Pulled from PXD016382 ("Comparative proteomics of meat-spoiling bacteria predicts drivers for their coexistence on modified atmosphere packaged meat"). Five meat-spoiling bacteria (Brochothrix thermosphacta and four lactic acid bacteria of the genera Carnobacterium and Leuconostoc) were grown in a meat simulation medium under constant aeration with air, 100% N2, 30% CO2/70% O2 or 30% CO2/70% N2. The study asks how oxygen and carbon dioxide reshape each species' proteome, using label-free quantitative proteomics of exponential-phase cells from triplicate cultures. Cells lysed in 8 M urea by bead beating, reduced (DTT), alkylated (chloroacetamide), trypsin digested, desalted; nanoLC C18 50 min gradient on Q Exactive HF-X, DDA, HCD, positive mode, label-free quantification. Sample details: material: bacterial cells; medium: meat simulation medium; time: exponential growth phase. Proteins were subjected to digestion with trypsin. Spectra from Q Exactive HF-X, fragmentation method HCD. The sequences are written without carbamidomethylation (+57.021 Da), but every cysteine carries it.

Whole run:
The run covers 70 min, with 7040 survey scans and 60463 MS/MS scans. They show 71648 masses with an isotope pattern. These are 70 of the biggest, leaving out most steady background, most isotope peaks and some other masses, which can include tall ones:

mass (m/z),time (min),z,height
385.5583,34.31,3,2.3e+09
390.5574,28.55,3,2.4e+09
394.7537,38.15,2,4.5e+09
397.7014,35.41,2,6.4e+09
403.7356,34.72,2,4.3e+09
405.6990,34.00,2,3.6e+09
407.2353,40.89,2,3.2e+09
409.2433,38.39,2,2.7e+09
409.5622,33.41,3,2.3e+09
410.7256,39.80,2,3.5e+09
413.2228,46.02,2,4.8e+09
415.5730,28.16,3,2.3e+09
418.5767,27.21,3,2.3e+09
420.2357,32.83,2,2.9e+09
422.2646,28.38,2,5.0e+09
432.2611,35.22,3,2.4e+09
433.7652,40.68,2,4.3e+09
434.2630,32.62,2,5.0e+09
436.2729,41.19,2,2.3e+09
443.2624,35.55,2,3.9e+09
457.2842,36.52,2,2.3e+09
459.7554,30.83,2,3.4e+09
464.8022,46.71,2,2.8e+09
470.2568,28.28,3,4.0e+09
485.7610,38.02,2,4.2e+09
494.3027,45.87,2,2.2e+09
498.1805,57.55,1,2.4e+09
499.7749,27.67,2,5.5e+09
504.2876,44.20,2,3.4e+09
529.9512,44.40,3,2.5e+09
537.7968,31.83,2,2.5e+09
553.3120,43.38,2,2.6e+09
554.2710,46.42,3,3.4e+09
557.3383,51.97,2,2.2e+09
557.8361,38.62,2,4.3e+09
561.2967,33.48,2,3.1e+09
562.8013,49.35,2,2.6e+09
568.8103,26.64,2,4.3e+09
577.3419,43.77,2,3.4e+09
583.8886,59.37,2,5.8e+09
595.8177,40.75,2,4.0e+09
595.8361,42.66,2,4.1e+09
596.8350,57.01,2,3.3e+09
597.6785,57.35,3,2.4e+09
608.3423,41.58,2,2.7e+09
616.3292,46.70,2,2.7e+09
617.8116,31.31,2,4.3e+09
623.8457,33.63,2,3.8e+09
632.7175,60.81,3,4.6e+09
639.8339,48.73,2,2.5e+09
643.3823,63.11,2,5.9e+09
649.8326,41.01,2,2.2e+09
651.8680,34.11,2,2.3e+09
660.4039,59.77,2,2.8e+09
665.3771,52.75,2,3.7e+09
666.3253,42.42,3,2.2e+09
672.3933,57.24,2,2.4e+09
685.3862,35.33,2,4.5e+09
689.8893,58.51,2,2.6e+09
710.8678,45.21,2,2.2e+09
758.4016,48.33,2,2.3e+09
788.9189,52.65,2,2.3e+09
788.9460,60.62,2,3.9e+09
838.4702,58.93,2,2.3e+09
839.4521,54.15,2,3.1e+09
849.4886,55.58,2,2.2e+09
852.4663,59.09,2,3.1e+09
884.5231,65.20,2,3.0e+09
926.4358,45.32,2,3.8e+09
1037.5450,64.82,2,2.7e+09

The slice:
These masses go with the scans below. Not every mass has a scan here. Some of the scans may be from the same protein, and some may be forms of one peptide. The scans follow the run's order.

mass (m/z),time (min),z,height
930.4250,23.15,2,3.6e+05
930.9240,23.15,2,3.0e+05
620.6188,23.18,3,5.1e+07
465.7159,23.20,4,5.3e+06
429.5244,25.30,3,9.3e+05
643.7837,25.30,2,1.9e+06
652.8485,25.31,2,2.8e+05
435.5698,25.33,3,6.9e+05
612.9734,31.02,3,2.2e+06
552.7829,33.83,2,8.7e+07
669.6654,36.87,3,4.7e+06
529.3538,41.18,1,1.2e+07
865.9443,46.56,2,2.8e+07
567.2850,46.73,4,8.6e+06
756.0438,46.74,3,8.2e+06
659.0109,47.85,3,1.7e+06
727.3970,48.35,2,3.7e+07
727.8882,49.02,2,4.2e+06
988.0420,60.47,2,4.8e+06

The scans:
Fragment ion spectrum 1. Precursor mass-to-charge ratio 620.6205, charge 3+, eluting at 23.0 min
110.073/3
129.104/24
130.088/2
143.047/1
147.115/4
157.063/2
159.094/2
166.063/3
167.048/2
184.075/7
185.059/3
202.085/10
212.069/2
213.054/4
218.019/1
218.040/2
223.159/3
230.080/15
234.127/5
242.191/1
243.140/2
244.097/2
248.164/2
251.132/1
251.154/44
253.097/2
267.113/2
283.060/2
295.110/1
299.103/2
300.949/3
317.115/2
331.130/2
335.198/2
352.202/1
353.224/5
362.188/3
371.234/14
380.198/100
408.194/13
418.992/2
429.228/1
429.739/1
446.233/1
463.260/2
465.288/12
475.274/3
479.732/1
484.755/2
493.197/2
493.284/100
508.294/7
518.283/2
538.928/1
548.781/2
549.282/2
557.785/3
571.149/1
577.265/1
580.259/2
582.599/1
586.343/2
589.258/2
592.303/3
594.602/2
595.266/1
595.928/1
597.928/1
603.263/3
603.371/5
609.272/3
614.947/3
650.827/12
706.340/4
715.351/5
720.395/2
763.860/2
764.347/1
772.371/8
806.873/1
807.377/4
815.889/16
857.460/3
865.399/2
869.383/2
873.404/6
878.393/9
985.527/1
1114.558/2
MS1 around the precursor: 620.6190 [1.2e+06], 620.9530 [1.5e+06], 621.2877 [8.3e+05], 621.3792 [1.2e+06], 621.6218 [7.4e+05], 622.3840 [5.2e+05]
Matched peaks: {"y1 +K": 147.115, "y2 +T": 248.164, "y3 +S": 335.198, "y4 +Q": 463.260, "y5 +E": 592.303, "y6 +K": 720.395, "y7 +H": 857.460, "y7++": 429.228, "y8 +Q": 985.527, "y9 +E": 1114.558, "y9++": 557.785, "y10++ +W": 650.827, "y11++ +E": 715.351, "y12++ +N": 772.371, "y13++ +S": 815.889, "y14++ +D": 873.404, "b2 +ND": 230.080, "b3 +S": 317.115, "y1-H2O": 129.104, "y1-NH3": 130.088, "y4-NH3": 446.233, "y8-NH3++": 484.755, "y9-H2O++": 548.781, "y11-H2O++": 706.340, "y12-NH3++": 763.860, "y13-NH3++": 807.377, "b2-H2O": 212.069, "b2-NH3": 213.054, "b3-H2O": 299.103, "a2": 202.085, "precursor-NH3+++": 614.947, "internal SNE": 331.130, "imm(H)": 110.073, "imm(W)": 159.094, "y9-H2O++ isotope": 549.282}
Suggested sequence: NDSNEWEQHKEQSTK - 0.99
Protein: Uncharacterized protein (CNY62_07170, A0A1D2LSZ7)

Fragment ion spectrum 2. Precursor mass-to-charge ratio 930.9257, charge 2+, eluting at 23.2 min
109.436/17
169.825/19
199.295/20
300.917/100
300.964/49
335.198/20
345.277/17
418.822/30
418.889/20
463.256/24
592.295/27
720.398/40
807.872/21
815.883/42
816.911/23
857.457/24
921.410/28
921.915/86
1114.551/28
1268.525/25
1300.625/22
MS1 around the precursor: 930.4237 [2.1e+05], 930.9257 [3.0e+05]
Matched peaks: {"y3 +STK": 335.198, "y4 +Q": 463.256, "y5 +E": 592.295, "y6 +K": 720.398, "y7 +H": 857.457, "y9 +EQ": 1114.551, "y10 +W": 1300.625, "y13++ +SNE": 815.883, "b10": 1268.525, "precursor-H2O++": 921.410, "precursor-NH3++": 921.915}
Suggested sequence: NDSNEWEQHKEQSTK as its M+1 isotope - 0.95
Protein: Uncharacterized protein (CNY62_07170, A0A1D2LSZ7)

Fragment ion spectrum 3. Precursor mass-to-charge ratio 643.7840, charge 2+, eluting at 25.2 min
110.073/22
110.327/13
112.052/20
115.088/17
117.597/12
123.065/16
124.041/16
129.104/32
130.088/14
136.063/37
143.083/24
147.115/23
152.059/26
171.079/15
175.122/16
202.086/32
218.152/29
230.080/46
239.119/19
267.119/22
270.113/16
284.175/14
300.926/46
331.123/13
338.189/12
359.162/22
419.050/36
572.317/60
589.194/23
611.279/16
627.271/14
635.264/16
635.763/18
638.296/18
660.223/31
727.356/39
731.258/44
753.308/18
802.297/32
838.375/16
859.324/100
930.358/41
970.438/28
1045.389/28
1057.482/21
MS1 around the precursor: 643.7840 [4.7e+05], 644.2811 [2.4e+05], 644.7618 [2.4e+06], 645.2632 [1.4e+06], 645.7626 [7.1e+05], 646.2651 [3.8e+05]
Relative to scan 1, the neutral mass is about 573.29 Da lighter. Shared peaks include scan 1's b2 and y1. Shifted by that mass: scan 1's y7 to 284.175 (y2 here).
Matched peaks: {"y1 +K": 147.115, "y2 +H": 284.175, "y5 +WEQ": 727.356, "y7 +NE": 970.438, "y8 +S": 1057.482, "b2 +ND": 230.080, "y1-H2O": 129.104, "y1-NH3": 130.088, "a2": 202.086, "precursor-NH3++": 635.264, "imm(H)": 110.073, "precursor-NH3++ isotope": 635.763}
Suggested sequence: NDSNEWEQHK - 0.99
Protein: Uncharacterized protein (CNY62_07170, A0A1D2LSZ7)

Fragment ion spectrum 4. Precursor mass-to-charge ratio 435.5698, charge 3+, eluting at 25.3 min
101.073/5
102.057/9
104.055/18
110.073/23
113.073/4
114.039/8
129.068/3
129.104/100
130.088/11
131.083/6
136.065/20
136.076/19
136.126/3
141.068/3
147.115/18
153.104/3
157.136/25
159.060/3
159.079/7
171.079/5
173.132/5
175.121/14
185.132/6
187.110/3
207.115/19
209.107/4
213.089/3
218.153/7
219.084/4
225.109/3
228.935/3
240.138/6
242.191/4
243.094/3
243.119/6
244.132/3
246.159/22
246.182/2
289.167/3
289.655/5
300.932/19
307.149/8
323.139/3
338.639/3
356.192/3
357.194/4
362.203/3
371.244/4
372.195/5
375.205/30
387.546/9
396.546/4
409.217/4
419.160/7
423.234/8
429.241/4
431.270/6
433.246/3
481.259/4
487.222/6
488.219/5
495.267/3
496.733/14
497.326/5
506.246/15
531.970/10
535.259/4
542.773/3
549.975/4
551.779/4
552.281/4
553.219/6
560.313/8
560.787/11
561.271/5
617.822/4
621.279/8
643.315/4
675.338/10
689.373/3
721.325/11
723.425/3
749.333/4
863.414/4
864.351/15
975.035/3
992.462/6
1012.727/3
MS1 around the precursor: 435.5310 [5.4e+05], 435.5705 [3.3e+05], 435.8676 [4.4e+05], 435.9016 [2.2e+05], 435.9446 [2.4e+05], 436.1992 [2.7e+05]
Matched peaks: {"y1 +K": 147.115, "y4 +NGI": 431.270, "y5 +E": 560.313, "y6 +D": 675.338, "y8 +TS": 863.414, "y9 +E": 992.462, "y9++": 496.733, "y10++ +K": 560.787, "b2 +AL": 185.132, "y1-H2O": 129.104, "y1-NH3": 130.088, "y2-H2O": 242.191, "y9-NH3++": 488.219, "y10-H2O++": 551.779, "y10-NH3++": 552.281, "a2": 157.136, "imm(E)": 102.057}
Suggested sequence: ALKETSDENGIK - 0.90
Protein: Uncharacterized protein (CNY62_01370, A0A1D2LTE6)

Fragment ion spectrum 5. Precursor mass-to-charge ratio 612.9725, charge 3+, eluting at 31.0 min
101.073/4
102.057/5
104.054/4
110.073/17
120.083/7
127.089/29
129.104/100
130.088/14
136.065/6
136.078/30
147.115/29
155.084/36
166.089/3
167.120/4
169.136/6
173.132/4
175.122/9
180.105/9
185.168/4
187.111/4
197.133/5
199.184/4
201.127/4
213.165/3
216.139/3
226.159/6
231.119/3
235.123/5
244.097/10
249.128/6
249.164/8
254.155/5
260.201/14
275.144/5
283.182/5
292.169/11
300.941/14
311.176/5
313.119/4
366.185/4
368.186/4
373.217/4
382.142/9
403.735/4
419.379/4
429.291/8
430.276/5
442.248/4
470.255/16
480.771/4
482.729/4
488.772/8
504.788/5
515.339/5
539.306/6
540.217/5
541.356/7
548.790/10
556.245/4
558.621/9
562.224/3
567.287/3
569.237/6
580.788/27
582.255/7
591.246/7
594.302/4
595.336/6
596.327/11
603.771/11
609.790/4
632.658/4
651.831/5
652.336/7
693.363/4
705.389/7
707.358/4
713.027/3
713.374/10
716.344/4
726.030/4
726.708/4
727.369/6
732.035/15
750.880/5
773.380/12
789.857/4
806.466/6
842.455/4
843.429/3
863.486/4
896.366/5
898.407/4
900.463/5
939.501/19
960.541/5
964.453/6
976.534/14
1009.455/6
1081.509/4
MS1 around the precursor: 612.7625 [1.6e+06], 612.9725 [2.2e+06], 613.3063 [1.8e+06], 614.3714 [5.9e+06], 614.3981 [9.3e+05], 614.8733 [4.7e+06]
Matched peaks: {"y1 +K": 147.115, "y2 +I": 260.201, "y6": 705.389, "y7 +H": 842.455, "y8 +P": 939.501, "y8++": 470.255, "y11++ +SFE": 651.831, "y13++ +NE": 773.380, "y14+++ +K": 558.621, "b2 +YK": 292.169, "b7": 898.407, "y1-H2O": 129.104, "y1-NH3": 130.088, "b2-NH3": 275.144, "imm(E)": 102.057, "imm(H)": 110.073, "imm(F)": 120.083, "imm(Y)": 136.078, "y11++ isotope": 652.336}
Suggested sequence: YKNESFEPHNTTEIK - 0.99
Protein: DUF871 domain-containing protein (CNY62_04550, A0A1D2LY42)

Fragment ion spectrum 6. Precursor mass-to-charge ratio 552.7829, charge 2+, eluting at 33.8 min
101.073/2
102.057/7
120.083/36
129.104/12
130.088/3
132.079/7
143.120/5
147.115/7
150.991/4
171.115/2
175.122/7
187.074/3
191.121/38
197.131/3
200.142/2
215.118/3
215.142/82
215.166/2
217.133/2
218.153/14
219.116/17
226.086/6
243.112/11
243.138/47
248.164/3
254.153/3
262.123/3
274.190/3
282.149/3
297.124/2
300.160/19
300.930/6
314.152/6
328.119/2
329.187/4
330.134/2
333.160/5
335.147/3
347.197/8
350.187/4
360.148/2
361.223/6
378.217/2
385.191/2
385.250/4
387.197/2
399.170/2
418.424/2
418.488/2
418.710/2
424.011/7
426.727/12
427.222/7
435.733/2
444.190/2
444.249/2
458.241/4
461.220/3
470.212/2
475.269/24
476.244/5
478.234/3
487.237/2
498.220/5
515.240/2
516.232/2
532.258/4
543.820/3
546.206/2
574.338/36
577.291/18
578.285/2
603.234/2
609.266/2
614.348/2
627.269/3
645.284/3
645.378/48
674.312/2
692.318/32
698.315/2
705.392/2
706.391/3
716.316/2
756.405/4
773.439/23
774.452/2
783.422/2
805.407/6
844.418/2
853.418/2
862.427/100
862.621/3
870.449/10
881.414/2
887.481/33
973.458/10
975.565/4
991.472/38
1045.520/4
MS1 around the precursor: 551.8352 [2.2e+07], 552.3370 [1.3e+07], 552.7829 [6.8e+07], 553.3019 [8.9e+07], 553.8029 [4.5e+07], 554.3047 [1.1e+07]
Matched peaks: {"y1 +K": 147.115, "y2 +A": 218.153, "y3 +E": 347.197, "y4 +E": 476.244, "y5 +T": 577.291, "y6 +D": 692.318, "y7 +I": 805.407, "y8 +G": 862.427, "y9 +E": 991.472, "b2 +IE": 243.138, "b3 +G": 300.160, "y1-H2O": 129.104, "y1-NH3": 130.088, "y2-H2O": 200.142, "y3-H2O": 329.187, "y6-H2O": 674.312, "y8-H2O": 844.418, "y9-H2O": 973.458, "y9-H2O++": 487.237, "b3-H2O": 282.149, "a2": 215.142, "internal GI-CO": 143.120, "internal GI": 171.115, "internal EG": 187.074, "internal EEA": 330.134, "internal TEE": 360.148, "imm(E)": 102.057}
Suggested sequence: IEGIDTEEAK - 0.99
Protein: Uncharacterized protein (CNY62_07170, A0A1D2LSZ7)

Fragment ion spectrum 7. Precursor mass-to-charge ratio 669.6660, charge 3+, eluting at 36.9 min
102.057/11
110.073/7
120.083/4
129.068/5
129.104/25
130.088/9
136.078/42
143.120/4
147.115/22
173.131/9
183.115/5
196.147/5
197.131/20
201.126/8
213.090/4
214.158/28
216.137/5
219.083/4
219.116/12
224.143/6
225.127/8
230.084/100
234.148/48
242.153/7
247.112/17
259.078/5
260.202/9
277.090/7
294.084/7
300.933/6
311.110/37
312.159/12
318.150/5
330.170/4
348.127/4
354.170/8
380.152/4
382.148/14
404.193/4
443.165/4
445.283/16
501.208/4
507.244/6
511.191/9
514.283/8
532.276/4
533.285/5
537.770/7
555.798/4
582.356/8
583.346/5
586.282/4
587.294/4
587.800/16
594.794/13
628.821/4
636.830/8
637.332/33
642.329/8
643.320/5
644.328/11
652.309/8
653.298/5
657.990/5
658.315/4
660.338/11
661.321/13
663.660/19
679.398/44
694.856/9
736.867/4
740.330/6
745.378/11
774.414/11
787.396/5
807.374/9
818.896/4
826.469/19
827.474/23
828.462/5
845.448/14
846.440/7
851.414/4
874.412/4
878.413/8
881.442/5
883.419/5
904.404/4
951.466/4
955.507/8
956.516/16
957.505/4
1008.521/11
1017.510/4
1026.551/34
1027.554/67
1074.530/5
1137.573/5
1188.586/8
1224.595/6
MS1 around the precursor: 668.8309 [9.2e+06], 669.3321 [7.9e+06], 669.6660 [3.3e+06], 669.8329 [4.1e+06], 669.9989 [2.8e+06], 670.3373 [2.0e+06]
Matched peaks: {"y1 +K": 147.115, "y2 +S": 234.148, "y5 +TGD": 507.244, "y7 +HY": 807.374, "y7++": 404.193, "y9 +PI": 1017.510, "y10 +G": 1074.530, "y10++": 537.770, "y11 +N": 1188.586, "y11++": 594.794, "y12++ +V": 644.328, "y13++ +T": 694.856, "y14++ +T": 745.378, "y15++ +M[Oxidation]": 818.896, "y16++ +E": 883.419, "b2 +QI": 242.153, "y1-H2O": 129.104, "y1-NH3": 130.088, "y2-H2O": 216.137, "y11-NH3++": 586.282, "y14-NH3++": 736.867, "y16-CH4SO++": 851.414, "y16-H2O++": 874.412, "b2-H2O": 224.143, "b2-NH3": 225.127, "b3-NH3": 354.170, "b4-NH3": 501.208, "b12-H2O++": 660.338, "b16-H2O++": 878.413, "a2": 214.158, "precursor-H2O+++": 663.660, "imm(E)": 102.057, "imm(H)": 110.073, "imm(Y)": 136.078}
Suggested sequence: QIEM[Oxidation]TTVNGPIHYTGDSK - 0.99
Protein: Uncharacterized protein (CNY62_07170, A0A1D2LSZ7)
Probably mixed in: YM[Oxidation]AEFPHGQLK (2+), giving y2 260.202, b2 311.110, b3 382.148, y4 445.283, b4 511.191, y6 679.398, y7 826.469, y8 955.507, y9 1026.551

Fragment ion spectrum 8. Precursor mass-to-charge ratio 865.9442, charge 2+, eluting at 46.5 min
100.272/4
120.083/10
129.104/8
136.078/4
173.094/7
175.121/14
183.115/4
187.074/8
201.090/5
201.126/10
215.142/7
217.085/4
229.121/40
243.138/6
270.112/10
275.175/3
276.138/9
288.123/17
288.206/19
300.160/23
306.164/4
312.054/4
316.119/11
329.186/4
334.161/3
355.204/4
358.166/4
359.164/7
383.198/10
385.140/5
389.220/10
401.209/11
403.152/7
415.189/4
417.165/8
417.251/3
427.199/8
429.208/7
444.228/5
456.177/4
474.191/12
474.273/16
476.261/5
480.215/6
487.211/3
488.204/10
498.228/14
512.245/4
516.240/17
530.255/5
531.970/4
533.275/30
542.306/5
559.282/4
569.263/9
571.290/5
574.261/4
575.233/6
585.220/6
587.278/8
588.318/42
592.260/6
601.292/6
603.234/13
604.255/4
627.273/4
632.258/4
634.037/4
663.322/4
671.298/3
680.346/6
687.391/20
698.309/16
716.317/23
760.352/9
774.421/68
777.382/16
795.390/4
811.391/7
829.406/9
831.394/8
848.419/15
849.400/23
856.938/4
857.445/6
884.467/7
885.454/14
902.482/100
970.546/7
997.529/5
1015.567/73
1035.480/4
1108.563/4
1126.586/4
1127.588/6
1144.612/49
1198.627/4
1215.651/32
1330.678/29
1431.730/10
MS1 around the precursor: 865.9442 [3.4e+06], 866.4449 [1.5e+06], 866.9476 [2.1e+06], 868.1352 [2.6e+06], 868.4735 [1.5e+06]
Matched peaks: {"y1 +R": 175.121, "y2 +L": 288.206, "y3 +E": 417.251, "y4 +G": 474.273, "y5 +N": 588.318, "y6 +V": 687.391, "y7 +S": 774.421, "y8 +Q": 902.482, "y9 +I": 1015.567, "y10 +E": 1144.612, "y11 +A": 1215.651, "y12 +D": 1330.678, "y13 +T": 1431.730, "b2 +LD": 229.121, "b3 +A": 300.160, "b4 +T": 401.209, "b5 +D": 516.240, "b6 +A": 587.278, "b7 +E": 716.317, "b8 +I": 829.406, "y5-NH3": 571.290, "y8-H2O": 884.467, "y8-NH3": 885.454, "y10-NH3": 1127.588, "y11-NH3": 1198.627, "b4-H2O": 383.198, "b5-H2O": 498.228, "b6-H2O": 569.263, "b7-H2O": 698.309, "b8-H2O": 811.391, "a2": 201.126, "a6": 559.282, "precursor-H2O++": 856.938, "internal AT": 173.094, "internal DA": 187.074, "internal AE": 201.090, "internal EI-CO": 215.142, "internal TD": 217.085, "internal EI": 243.138, "internal DAT-H2O": 270.112, "internal DAT": 288.123, "internal DAE": 316.119, "internal IQS": 329.186, "internal DATD": 403.152, "internal TDAE": 417.165, "precursor-H2O++ isotope": 857.445}
Suggested sequence: LDATDAEIQSVNGELR - 0.99
Protein: Uncharacterized protein (CNY62_07170, A0A1D2LSZ7)

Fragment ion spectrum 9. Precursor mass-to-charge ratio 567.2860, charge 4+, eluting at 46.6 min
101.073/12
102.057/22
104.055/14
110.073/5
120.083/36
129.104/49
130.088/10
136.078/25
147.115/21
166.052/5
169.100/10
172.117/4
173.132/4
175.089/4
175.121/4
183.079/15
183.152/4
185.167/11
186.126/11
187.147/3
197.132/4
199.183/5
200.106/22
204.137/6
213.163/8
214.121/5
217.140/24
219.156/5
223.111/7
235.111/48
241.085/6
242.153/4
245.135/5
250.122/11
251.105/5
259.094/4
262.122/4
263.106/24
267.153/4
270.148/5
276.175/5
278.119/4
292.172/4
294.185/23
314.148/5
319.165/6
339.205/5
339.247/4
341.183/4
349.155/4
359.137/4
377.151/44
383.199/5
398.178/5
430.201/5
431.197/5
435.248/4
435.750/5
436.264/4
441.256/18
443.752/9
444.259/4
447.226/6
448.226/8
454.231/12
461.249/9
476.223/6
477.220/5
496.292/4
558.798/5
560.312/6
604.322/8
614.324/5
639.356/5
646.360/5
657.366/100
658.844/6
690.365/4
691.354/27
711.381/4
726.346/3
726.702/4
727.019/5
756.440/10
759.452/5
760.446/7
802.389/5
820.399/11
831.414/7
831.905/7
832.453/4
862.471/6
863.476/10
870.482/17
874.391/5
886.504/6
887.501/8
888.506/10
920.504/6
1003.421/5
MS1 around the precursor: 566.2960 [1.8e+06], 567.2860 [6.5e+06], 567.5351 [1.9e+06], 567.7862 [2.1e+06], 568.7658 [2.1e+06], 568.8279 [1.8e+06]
Matched peaks: {"y1 +K": 147.115, "y2 +F": 294.185, "y3 +F": 441.256, "y4 +Y": 604.322, "y5 +S": 691.354, "y6 +E": 820.399, "y7++ +M": 476.223, "y11++": 726.346, "y13++ +PI": 831.414, "b2 +AQ": 200.106, "b3 +N": 314.148, "b4 +Y": 477.220, "b14++": 831.905, "y1-H2O": 129.104, "y1-NH3": 130.088, "y2-H2O": 276.175, "y6-H2O": 802.389, "b2-NH3": 183.079, "internal SYF": 398.178, "internal PIKQED": 711.381, "imm(Q)": 101.073, "imm(E)": 102.057, "imm(M)": 104.055, "imm(F)": 120.083, "imm(Y)": 136.078}
Suggested sequence: AQNYKPIKQEDMESYFFK - 0.99
Protein: Uncharacterized protein (CNY62_07170, A0A1D2LSZ7)

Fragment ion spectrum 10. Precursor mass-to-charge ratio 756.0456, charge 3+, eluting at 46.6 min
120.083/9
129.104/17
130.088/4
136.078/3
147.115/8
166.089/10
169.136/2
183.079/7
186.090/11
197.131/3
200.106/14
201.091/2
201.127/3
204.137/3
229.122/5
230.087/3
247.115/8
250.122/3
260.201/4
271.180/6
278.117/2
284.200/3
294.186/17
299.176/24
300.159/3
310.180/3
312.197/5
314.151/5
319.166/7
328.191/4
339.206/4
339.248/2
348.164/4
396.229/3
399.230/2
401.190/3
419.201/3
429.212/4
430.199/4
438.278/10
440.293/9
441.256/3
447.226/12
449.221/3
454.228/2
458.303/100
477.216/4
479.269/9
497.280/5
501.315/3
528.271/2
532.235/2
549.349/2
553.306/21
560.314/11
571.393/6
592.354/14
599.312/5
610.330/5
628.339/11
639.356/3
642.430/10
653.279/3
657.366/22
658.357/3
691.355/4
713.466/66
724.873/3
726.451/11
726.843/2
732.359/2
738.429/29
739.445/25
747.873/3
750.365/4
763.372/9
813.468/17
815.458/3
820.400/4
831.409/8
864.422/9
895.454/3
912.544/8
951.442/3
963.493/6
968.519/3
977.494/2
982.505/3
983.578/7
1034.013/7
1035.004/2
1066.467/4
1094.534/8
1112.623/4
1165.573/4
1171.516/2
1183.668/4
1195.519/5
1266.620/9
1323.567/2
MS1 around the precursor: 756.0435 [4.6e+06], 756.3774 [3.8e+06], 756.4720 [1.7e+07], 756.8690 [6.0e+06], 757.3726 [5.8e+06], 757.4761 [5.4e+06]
Same neutral mass as scan 9, at another charge and at about the same time. Recurring here: scan 9's b3, b4, y1, y2, y3, y5, y6 and y13++.
Matched peaks: {"y1 +K": 147.115, "y2 +F": 294.186, "y3 +F": 441.256, "y5 +SY": 691.355, "y6 +E": 820.400, "y7 +M": 951.442, "y8 +D": 1066.467, "y9 +E": 1195.519, "y10 +Q": 1323.567, "y13++ +PIK": 831.409, "y14++ +K": 895.454, "y16++ +NY": 1034.013, "y17+++ +Q": 732.359, "b2 +AQ": 200.106, "b3 +N": 314.151, "b4 +Y": 477.216, "b7 +KPI": 815.458, "y1-H2O": 129.104, "y1-NH3": 130.088, "y10-H2O++": 653.279, "b2-NH3": 183.079, "a4": 449.221, "precursor-NH3+++": 750.365, "imm(F)": 120.083, "imm(Y)": 136.078}
Suggested sequence: AQNYKPIKQEDMESYFFK - 0.99
Protein: Uncharacterized protein (CNY62_07170, A0A1D2LSZ7)
Probably mixed in: EVVAEAVSPAAAAAVR (2+), giving b2 229.122, b3 328.191, b4 399.230, b5 528.271, b6 599.312, y9 813.468, y10 912.544, y11 983.578, y12 1112.623, y13 1183.668

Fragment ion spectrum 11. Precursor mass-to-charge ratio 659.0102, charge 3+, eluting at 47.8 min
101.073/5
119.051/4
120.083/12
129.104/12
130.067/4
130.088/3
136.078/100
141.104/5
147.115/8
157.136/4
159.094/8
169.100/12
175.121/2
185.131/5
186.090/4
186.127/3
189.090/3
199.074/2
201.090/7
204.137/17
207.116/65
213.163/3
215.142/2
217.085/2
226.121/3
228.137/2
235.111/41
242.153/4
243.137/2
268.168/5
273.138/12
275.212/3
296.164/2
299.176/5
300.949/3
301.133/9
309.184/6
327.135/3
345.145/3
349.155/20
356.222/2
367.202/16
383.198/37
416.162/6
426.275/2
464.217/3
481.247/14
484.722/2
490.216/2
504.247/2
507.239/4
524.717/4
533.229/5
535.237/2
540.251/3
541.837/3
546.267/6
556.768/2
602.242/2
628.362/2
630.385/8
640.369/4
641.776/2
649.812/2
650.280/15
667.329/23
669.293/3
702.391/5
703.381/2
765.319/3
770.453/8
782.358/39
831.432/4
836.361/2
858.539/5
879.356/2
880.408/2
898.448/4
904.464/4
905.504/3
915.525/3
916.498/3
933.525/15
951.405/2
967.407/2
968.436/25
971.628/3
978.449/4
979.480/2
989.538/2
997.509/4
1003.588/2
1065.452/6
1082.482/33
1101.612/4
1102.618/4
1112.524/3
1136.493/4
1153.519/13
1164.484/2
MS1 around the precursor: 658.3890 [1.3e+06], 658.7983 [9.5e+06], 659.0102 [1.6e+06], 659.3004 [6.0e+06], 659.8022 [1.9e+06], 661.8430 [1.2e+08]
Matched peaks: -
Suggested sequence: no confident match

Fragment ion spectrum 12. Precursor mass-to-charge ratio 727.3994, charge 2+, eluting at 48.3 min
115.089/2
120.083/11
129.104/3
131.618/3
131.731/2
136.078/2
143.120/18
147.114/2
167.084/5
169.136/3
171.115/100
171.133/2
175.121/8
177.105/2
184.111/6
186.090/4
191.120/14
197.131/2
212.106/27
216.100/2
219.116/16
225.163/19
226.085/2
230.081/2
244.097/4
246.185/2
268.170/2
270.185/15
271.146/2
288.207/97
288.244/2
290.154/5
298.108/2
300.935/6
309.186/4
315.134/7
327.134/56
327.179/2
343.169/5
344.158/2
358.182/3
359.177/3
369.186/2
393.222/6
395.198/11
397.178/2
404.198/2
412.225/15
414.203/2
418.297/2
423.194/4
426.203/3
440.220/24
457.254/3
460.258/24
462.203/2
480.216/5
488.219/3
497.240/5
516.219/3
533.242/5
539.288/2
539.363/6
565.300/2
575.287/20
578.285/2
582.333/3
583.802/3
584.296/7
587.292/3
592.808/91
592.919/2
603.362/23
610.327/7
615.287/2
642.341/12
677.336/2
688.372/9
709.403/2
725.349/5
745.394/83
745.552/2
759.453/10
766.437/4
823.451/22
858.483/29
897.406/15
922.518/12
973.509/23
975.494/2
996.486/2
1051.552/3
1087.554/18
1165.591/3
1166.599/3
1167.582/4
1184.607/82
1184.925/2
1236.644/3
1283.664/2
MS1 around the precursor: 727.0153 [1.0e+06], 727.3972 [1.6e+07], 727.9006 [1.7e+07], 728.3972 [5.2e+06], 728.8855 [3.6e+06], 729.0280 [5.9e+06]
Matched peaks: {"y1 +R": 175.121, "y2 +I": 288.207, "y4 +GD": 460.258, "y5 +D": 575.287, "y6 +I": 688.372, "y7 +G": 745.394, "y8 +I": 858.483, "y9 +D": 973.509, "y10 +N": 1087.554, "y11 +P": 1184.607, "y11++": 592.808, "y12++ +V": 642.341, "b2 +VA": 171.115, "b3 +V": 270.185, "b7": 709.403, "b11": 1051.552, "y11-H2O": 1166.599, "y11-NH3": 1167.582, "y11-H2O++": 583.802, "y11-NH3++": 584.296, "a2": 143.120, "internal VP-CO": 169.136, "internal PN-CO": 184.111, "internal VP": 197.131, "internal PN": 212.106, "internal ND": 230.081, "internal AVP": 268.170, "internal PND": 327.134, "internal NDI": 343.169, "internal VPND": 426.203, "internal PNDI": 440.220, "internal PNDIG": 497.240, "internal PNDIGI": 610.327}
Suggested sequence: VAVPNDIGIDGDIR - 0.99
Protein: Uncharacterized protein (CNY62_07170, A0A1D2LSZ7)
Probably mixed in: AFANEVGYPIM[Oxidation]VK (2+), giving y1 147.114, b2 219.116, y2 246.185, b3 290.154, y3 393.222, b4 404.198, b5 533.242, y5 603.362, y7 823.451, y8 922.518, y11 1236.644

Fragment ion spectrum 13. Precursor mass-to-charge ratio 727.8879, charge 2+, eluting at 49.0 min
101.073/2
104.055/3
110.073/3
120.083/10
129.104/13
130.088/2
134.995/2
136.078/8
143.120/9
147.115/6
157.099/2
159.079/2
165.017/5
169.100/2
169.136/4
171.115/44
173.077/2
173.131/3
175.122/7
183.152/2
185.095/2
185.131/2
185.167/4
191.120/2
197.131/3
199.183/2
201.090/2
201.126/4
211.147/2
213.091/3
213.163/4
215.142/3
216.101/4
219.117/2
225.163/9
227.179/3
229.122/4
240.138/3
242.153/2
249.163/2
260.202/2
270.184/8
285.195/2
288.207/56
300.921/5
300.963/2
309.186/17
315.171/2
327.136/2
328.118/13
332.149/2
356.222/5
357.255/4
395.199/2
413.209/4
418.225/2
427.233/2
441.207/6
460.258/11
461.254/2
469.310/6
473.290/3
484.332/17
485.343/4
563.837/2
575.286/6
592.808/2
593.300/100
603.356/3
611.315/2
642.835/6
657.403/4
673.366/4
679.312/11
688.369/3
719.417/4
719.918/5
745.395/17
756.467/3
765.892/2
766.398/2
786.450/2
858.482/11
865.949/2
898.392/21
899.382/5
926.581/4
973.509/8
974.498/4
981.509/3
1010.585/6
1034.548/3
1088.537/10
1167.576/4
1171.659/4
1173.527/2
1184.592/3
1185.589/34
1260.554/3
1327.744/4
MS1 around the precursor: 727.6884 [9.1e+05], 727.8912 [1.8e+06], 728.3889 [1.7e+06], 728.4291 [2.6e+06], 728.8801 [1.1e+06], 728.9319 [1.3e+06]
Relative to scan 12, the neutral mass is about 0.98 Da heavier. Shared peaks include that scan's y1, y2, y4, y5, y6, y7, y8 and y9. Moved by the same mass, divided by the ion's charge: scan 12's y10 to 1088.537, y11 to 1185.589, y11++ to 593.300, y12++ to 642.835.
Matched peaks: {"y1 +R": 175.122, "y2 +I": 288.207, "y4 +GD": 460.258, "y5 +D": 575.286, "y6 +I": 688.369, "y7 +G": 745.395, "y8 +I": 858.482, "y9 +D": 973.509, "y10 +N[Deamidated]": 1088.537, "y11 +P": 1185.589, "y11++": 593.300, "y12++ +V": 642.835, "b2 +VA": 171.115, "b3 +V": 270.184, "b12": 1167.576, "a2": 143.120, "internal VP-CO": 169.136, "internal PN[Deamidated]-CO": 185.095, "internal VP": 197.131, "internal DI-CO": 201.126, "internal PN[Deamidated]": 213.091, "internal DI": 229.122, "internal PN[Deamidated]D": 328.118, "internal PN[Deamidated]DI": 441.207, "internal PN[Deamidated]DIGI": 611.315}
Suggested sequence: VAVPN[Deamidated]DIGIDGDIR - 0.99
Protein: Uncharacterized protein (CNY62_07170, A0A1D2LSZ7)

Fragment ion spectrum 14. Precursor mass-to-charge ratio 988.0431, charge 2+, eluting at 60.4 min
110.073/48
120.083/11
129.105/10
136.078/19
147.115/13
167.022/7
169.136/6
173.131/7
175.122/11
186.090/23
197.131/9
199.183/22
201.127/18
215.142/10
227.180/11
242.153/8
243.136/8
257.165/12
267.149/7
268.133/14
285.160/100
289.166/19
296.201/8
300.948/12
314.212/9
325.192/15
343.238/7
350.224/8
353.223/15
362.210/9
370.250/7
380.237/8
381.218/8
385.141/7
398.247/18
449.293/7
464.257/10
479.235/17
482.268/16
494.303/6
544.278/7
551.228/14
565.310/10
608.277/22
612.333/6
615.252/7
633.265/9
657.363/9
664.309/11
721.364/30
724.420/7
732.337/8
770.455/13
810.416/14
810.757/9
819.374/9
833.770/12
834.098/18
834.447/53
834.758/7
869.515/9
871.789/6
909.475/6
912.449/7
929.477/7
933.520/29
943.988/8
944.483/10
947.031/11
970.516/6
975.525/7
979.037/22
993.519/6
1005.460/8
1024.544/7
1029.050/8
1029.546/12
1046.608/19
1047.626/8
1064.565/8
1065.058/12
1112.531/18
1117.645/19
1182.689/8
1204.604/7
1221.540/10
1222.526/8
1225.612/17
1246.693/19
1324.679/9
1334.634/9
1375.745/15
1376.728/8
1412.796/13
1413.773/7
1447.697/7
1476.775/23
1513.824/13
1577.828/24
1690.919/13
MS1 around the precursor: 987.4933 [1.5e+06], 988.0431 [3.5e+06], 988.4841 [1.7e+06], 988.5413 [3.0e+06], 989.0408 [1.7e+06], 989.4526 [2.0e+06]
Matched peaks: {"y1 +K": 147.115, "y4 +NM[Oxidation]A": 479.235, "y5 +E": 608.277, "y6 +L": 721.364, "y7 +L": 834.447, "y8 +V": 933.520, "y9 +L": 1046.608, "y10 +A": 1117.645, "y11 +E": 1246.693, "y12 +E": 1375.745, "y13 +T": 1476.775, "y14 +T": 1577.828, "y15 +I": 1690.919, "b2 +QG": 186.090, "b3 +V": 285.160, "b4 +I": 398.247, "b9": 929.477, "y1-H2O": 129.105, "y2-NH3": 201.127, "y5-CH4SO": 544.278, "y6-CH4SO": 657.363, "y7-CH4SO": 770.455, "y11-CH4SO": 1182.689, "y14-CH4SO": 1513.824, "b3-H2O": 267.149, "b3-NH3": 268.133, "b4-H2O": 380.237, "b4-NH3": 381.218, "b5-NH3": 482.268, "b9-NH3": 912.449, "b10-H2O": 1024.544, "a3": 257.165, "a4": 370.250, "precursor-H2O++": 979.037, "internal IT-H2O": 197.131, "internal LL-CO": 199.183, "internal IT": 215.142, "internal LL": 227.180, "internal LE": 243.136, "internal VIT-H2O": 296.201, "internal VIT": 314.212}
Suggested sequence: QGVITTEEALVLLENM[Oxidation]AK - 0.99
Protein: Uncharacterized protein (CNY62_07170, A0A1D2LSZ7)

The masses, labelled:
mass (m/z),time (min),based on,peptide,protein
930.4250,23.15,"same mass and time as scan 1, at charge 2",NDSNEWEQHKEQSTK,Uncharacterized protein (A0A1D2LSZ7)
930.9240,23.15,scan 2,NDSNEWEQHKEQSTK as its M+1 isotope,Uncharacterized protein (A0A1D2LSZ7)
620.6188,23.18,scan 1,NDSNEWEQHKEQSTK,Uncharacterized protein (A0A1D2LSZ7)
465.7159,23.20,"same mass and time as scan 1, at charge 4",NDSNEWEQHKEQSTK,Uncharacterized protein (A0A1D2LSZ7)
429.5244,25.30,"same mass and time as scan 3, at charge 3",NDSNEWEQHK,Uncharacterized protein (A0A1D2LSZ7)
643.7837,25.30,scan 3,NDSNEWEQHK,Uncharacterized protein (A0A1D2LSZ7)
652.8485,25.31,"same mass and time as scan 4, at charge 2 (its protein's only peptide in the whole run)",ALKETSDENGIK,Uncharacterized protein (A0A1D2LTE6) (rests on one peptide)
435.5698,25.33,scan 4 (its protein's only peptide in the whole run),ALKETSDENGIK,Uncharacterized protein (A0A1D2LTE6) (rests on one peptide)
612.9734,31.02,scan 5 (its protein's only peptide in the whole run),YKNESFEPHNTTEIK,DUF871 domain-containing protein (A0A1D2LY42) (rests on one peptide)
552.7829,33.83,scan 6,IEGIDTEEAK,Uncharacterized protein (A0A1D2LSZ7)
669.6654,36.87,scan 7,QIEM[Oxidation]TTVNGPIHYTGDSK,Uncharacterized protein (A0A1D2LSZ7)
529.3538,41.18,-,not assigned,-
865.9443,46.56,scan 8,LDATDAEIQSVNGELR,Uncharacterized protein (A0A1D2LSZ7)
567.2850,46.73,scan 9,AQNYKPIKQEDMESYFFK,Uncharacterized protein (A0A1D2LSZ7)
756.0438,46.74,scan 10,AQNYKPIKQEDMESYFFK,Uncharacterized protein (A0A1D2LSZ7)
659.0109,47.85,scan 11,not assigned,-
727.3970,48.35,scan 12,VAVPNDIGIDGDIR,Uncharacterized protein (A0A1D2LSZ7)
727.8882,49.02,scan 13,VAVPN[Deamidated]DIGIDGDIR,Uncharacterized protein (A0A1D2LSZ7)
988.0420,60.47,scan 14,QGVITTEEALVLLENM[Oxidation]AK,Uncharacterized protein (A0A1D2LSZ7)

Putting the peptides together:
- Scans 1, 2, 3, 6, 7, 8, 9, 10, 12, 13 and 14: 8 peptides of Uncharacterized protein (CNY62_07170, A0A1D2LSZ7). These scans cover residues 14-31, 70-84, 162-179, 248-263, 271-288, 303-312 and 322-335 of its 392 residues.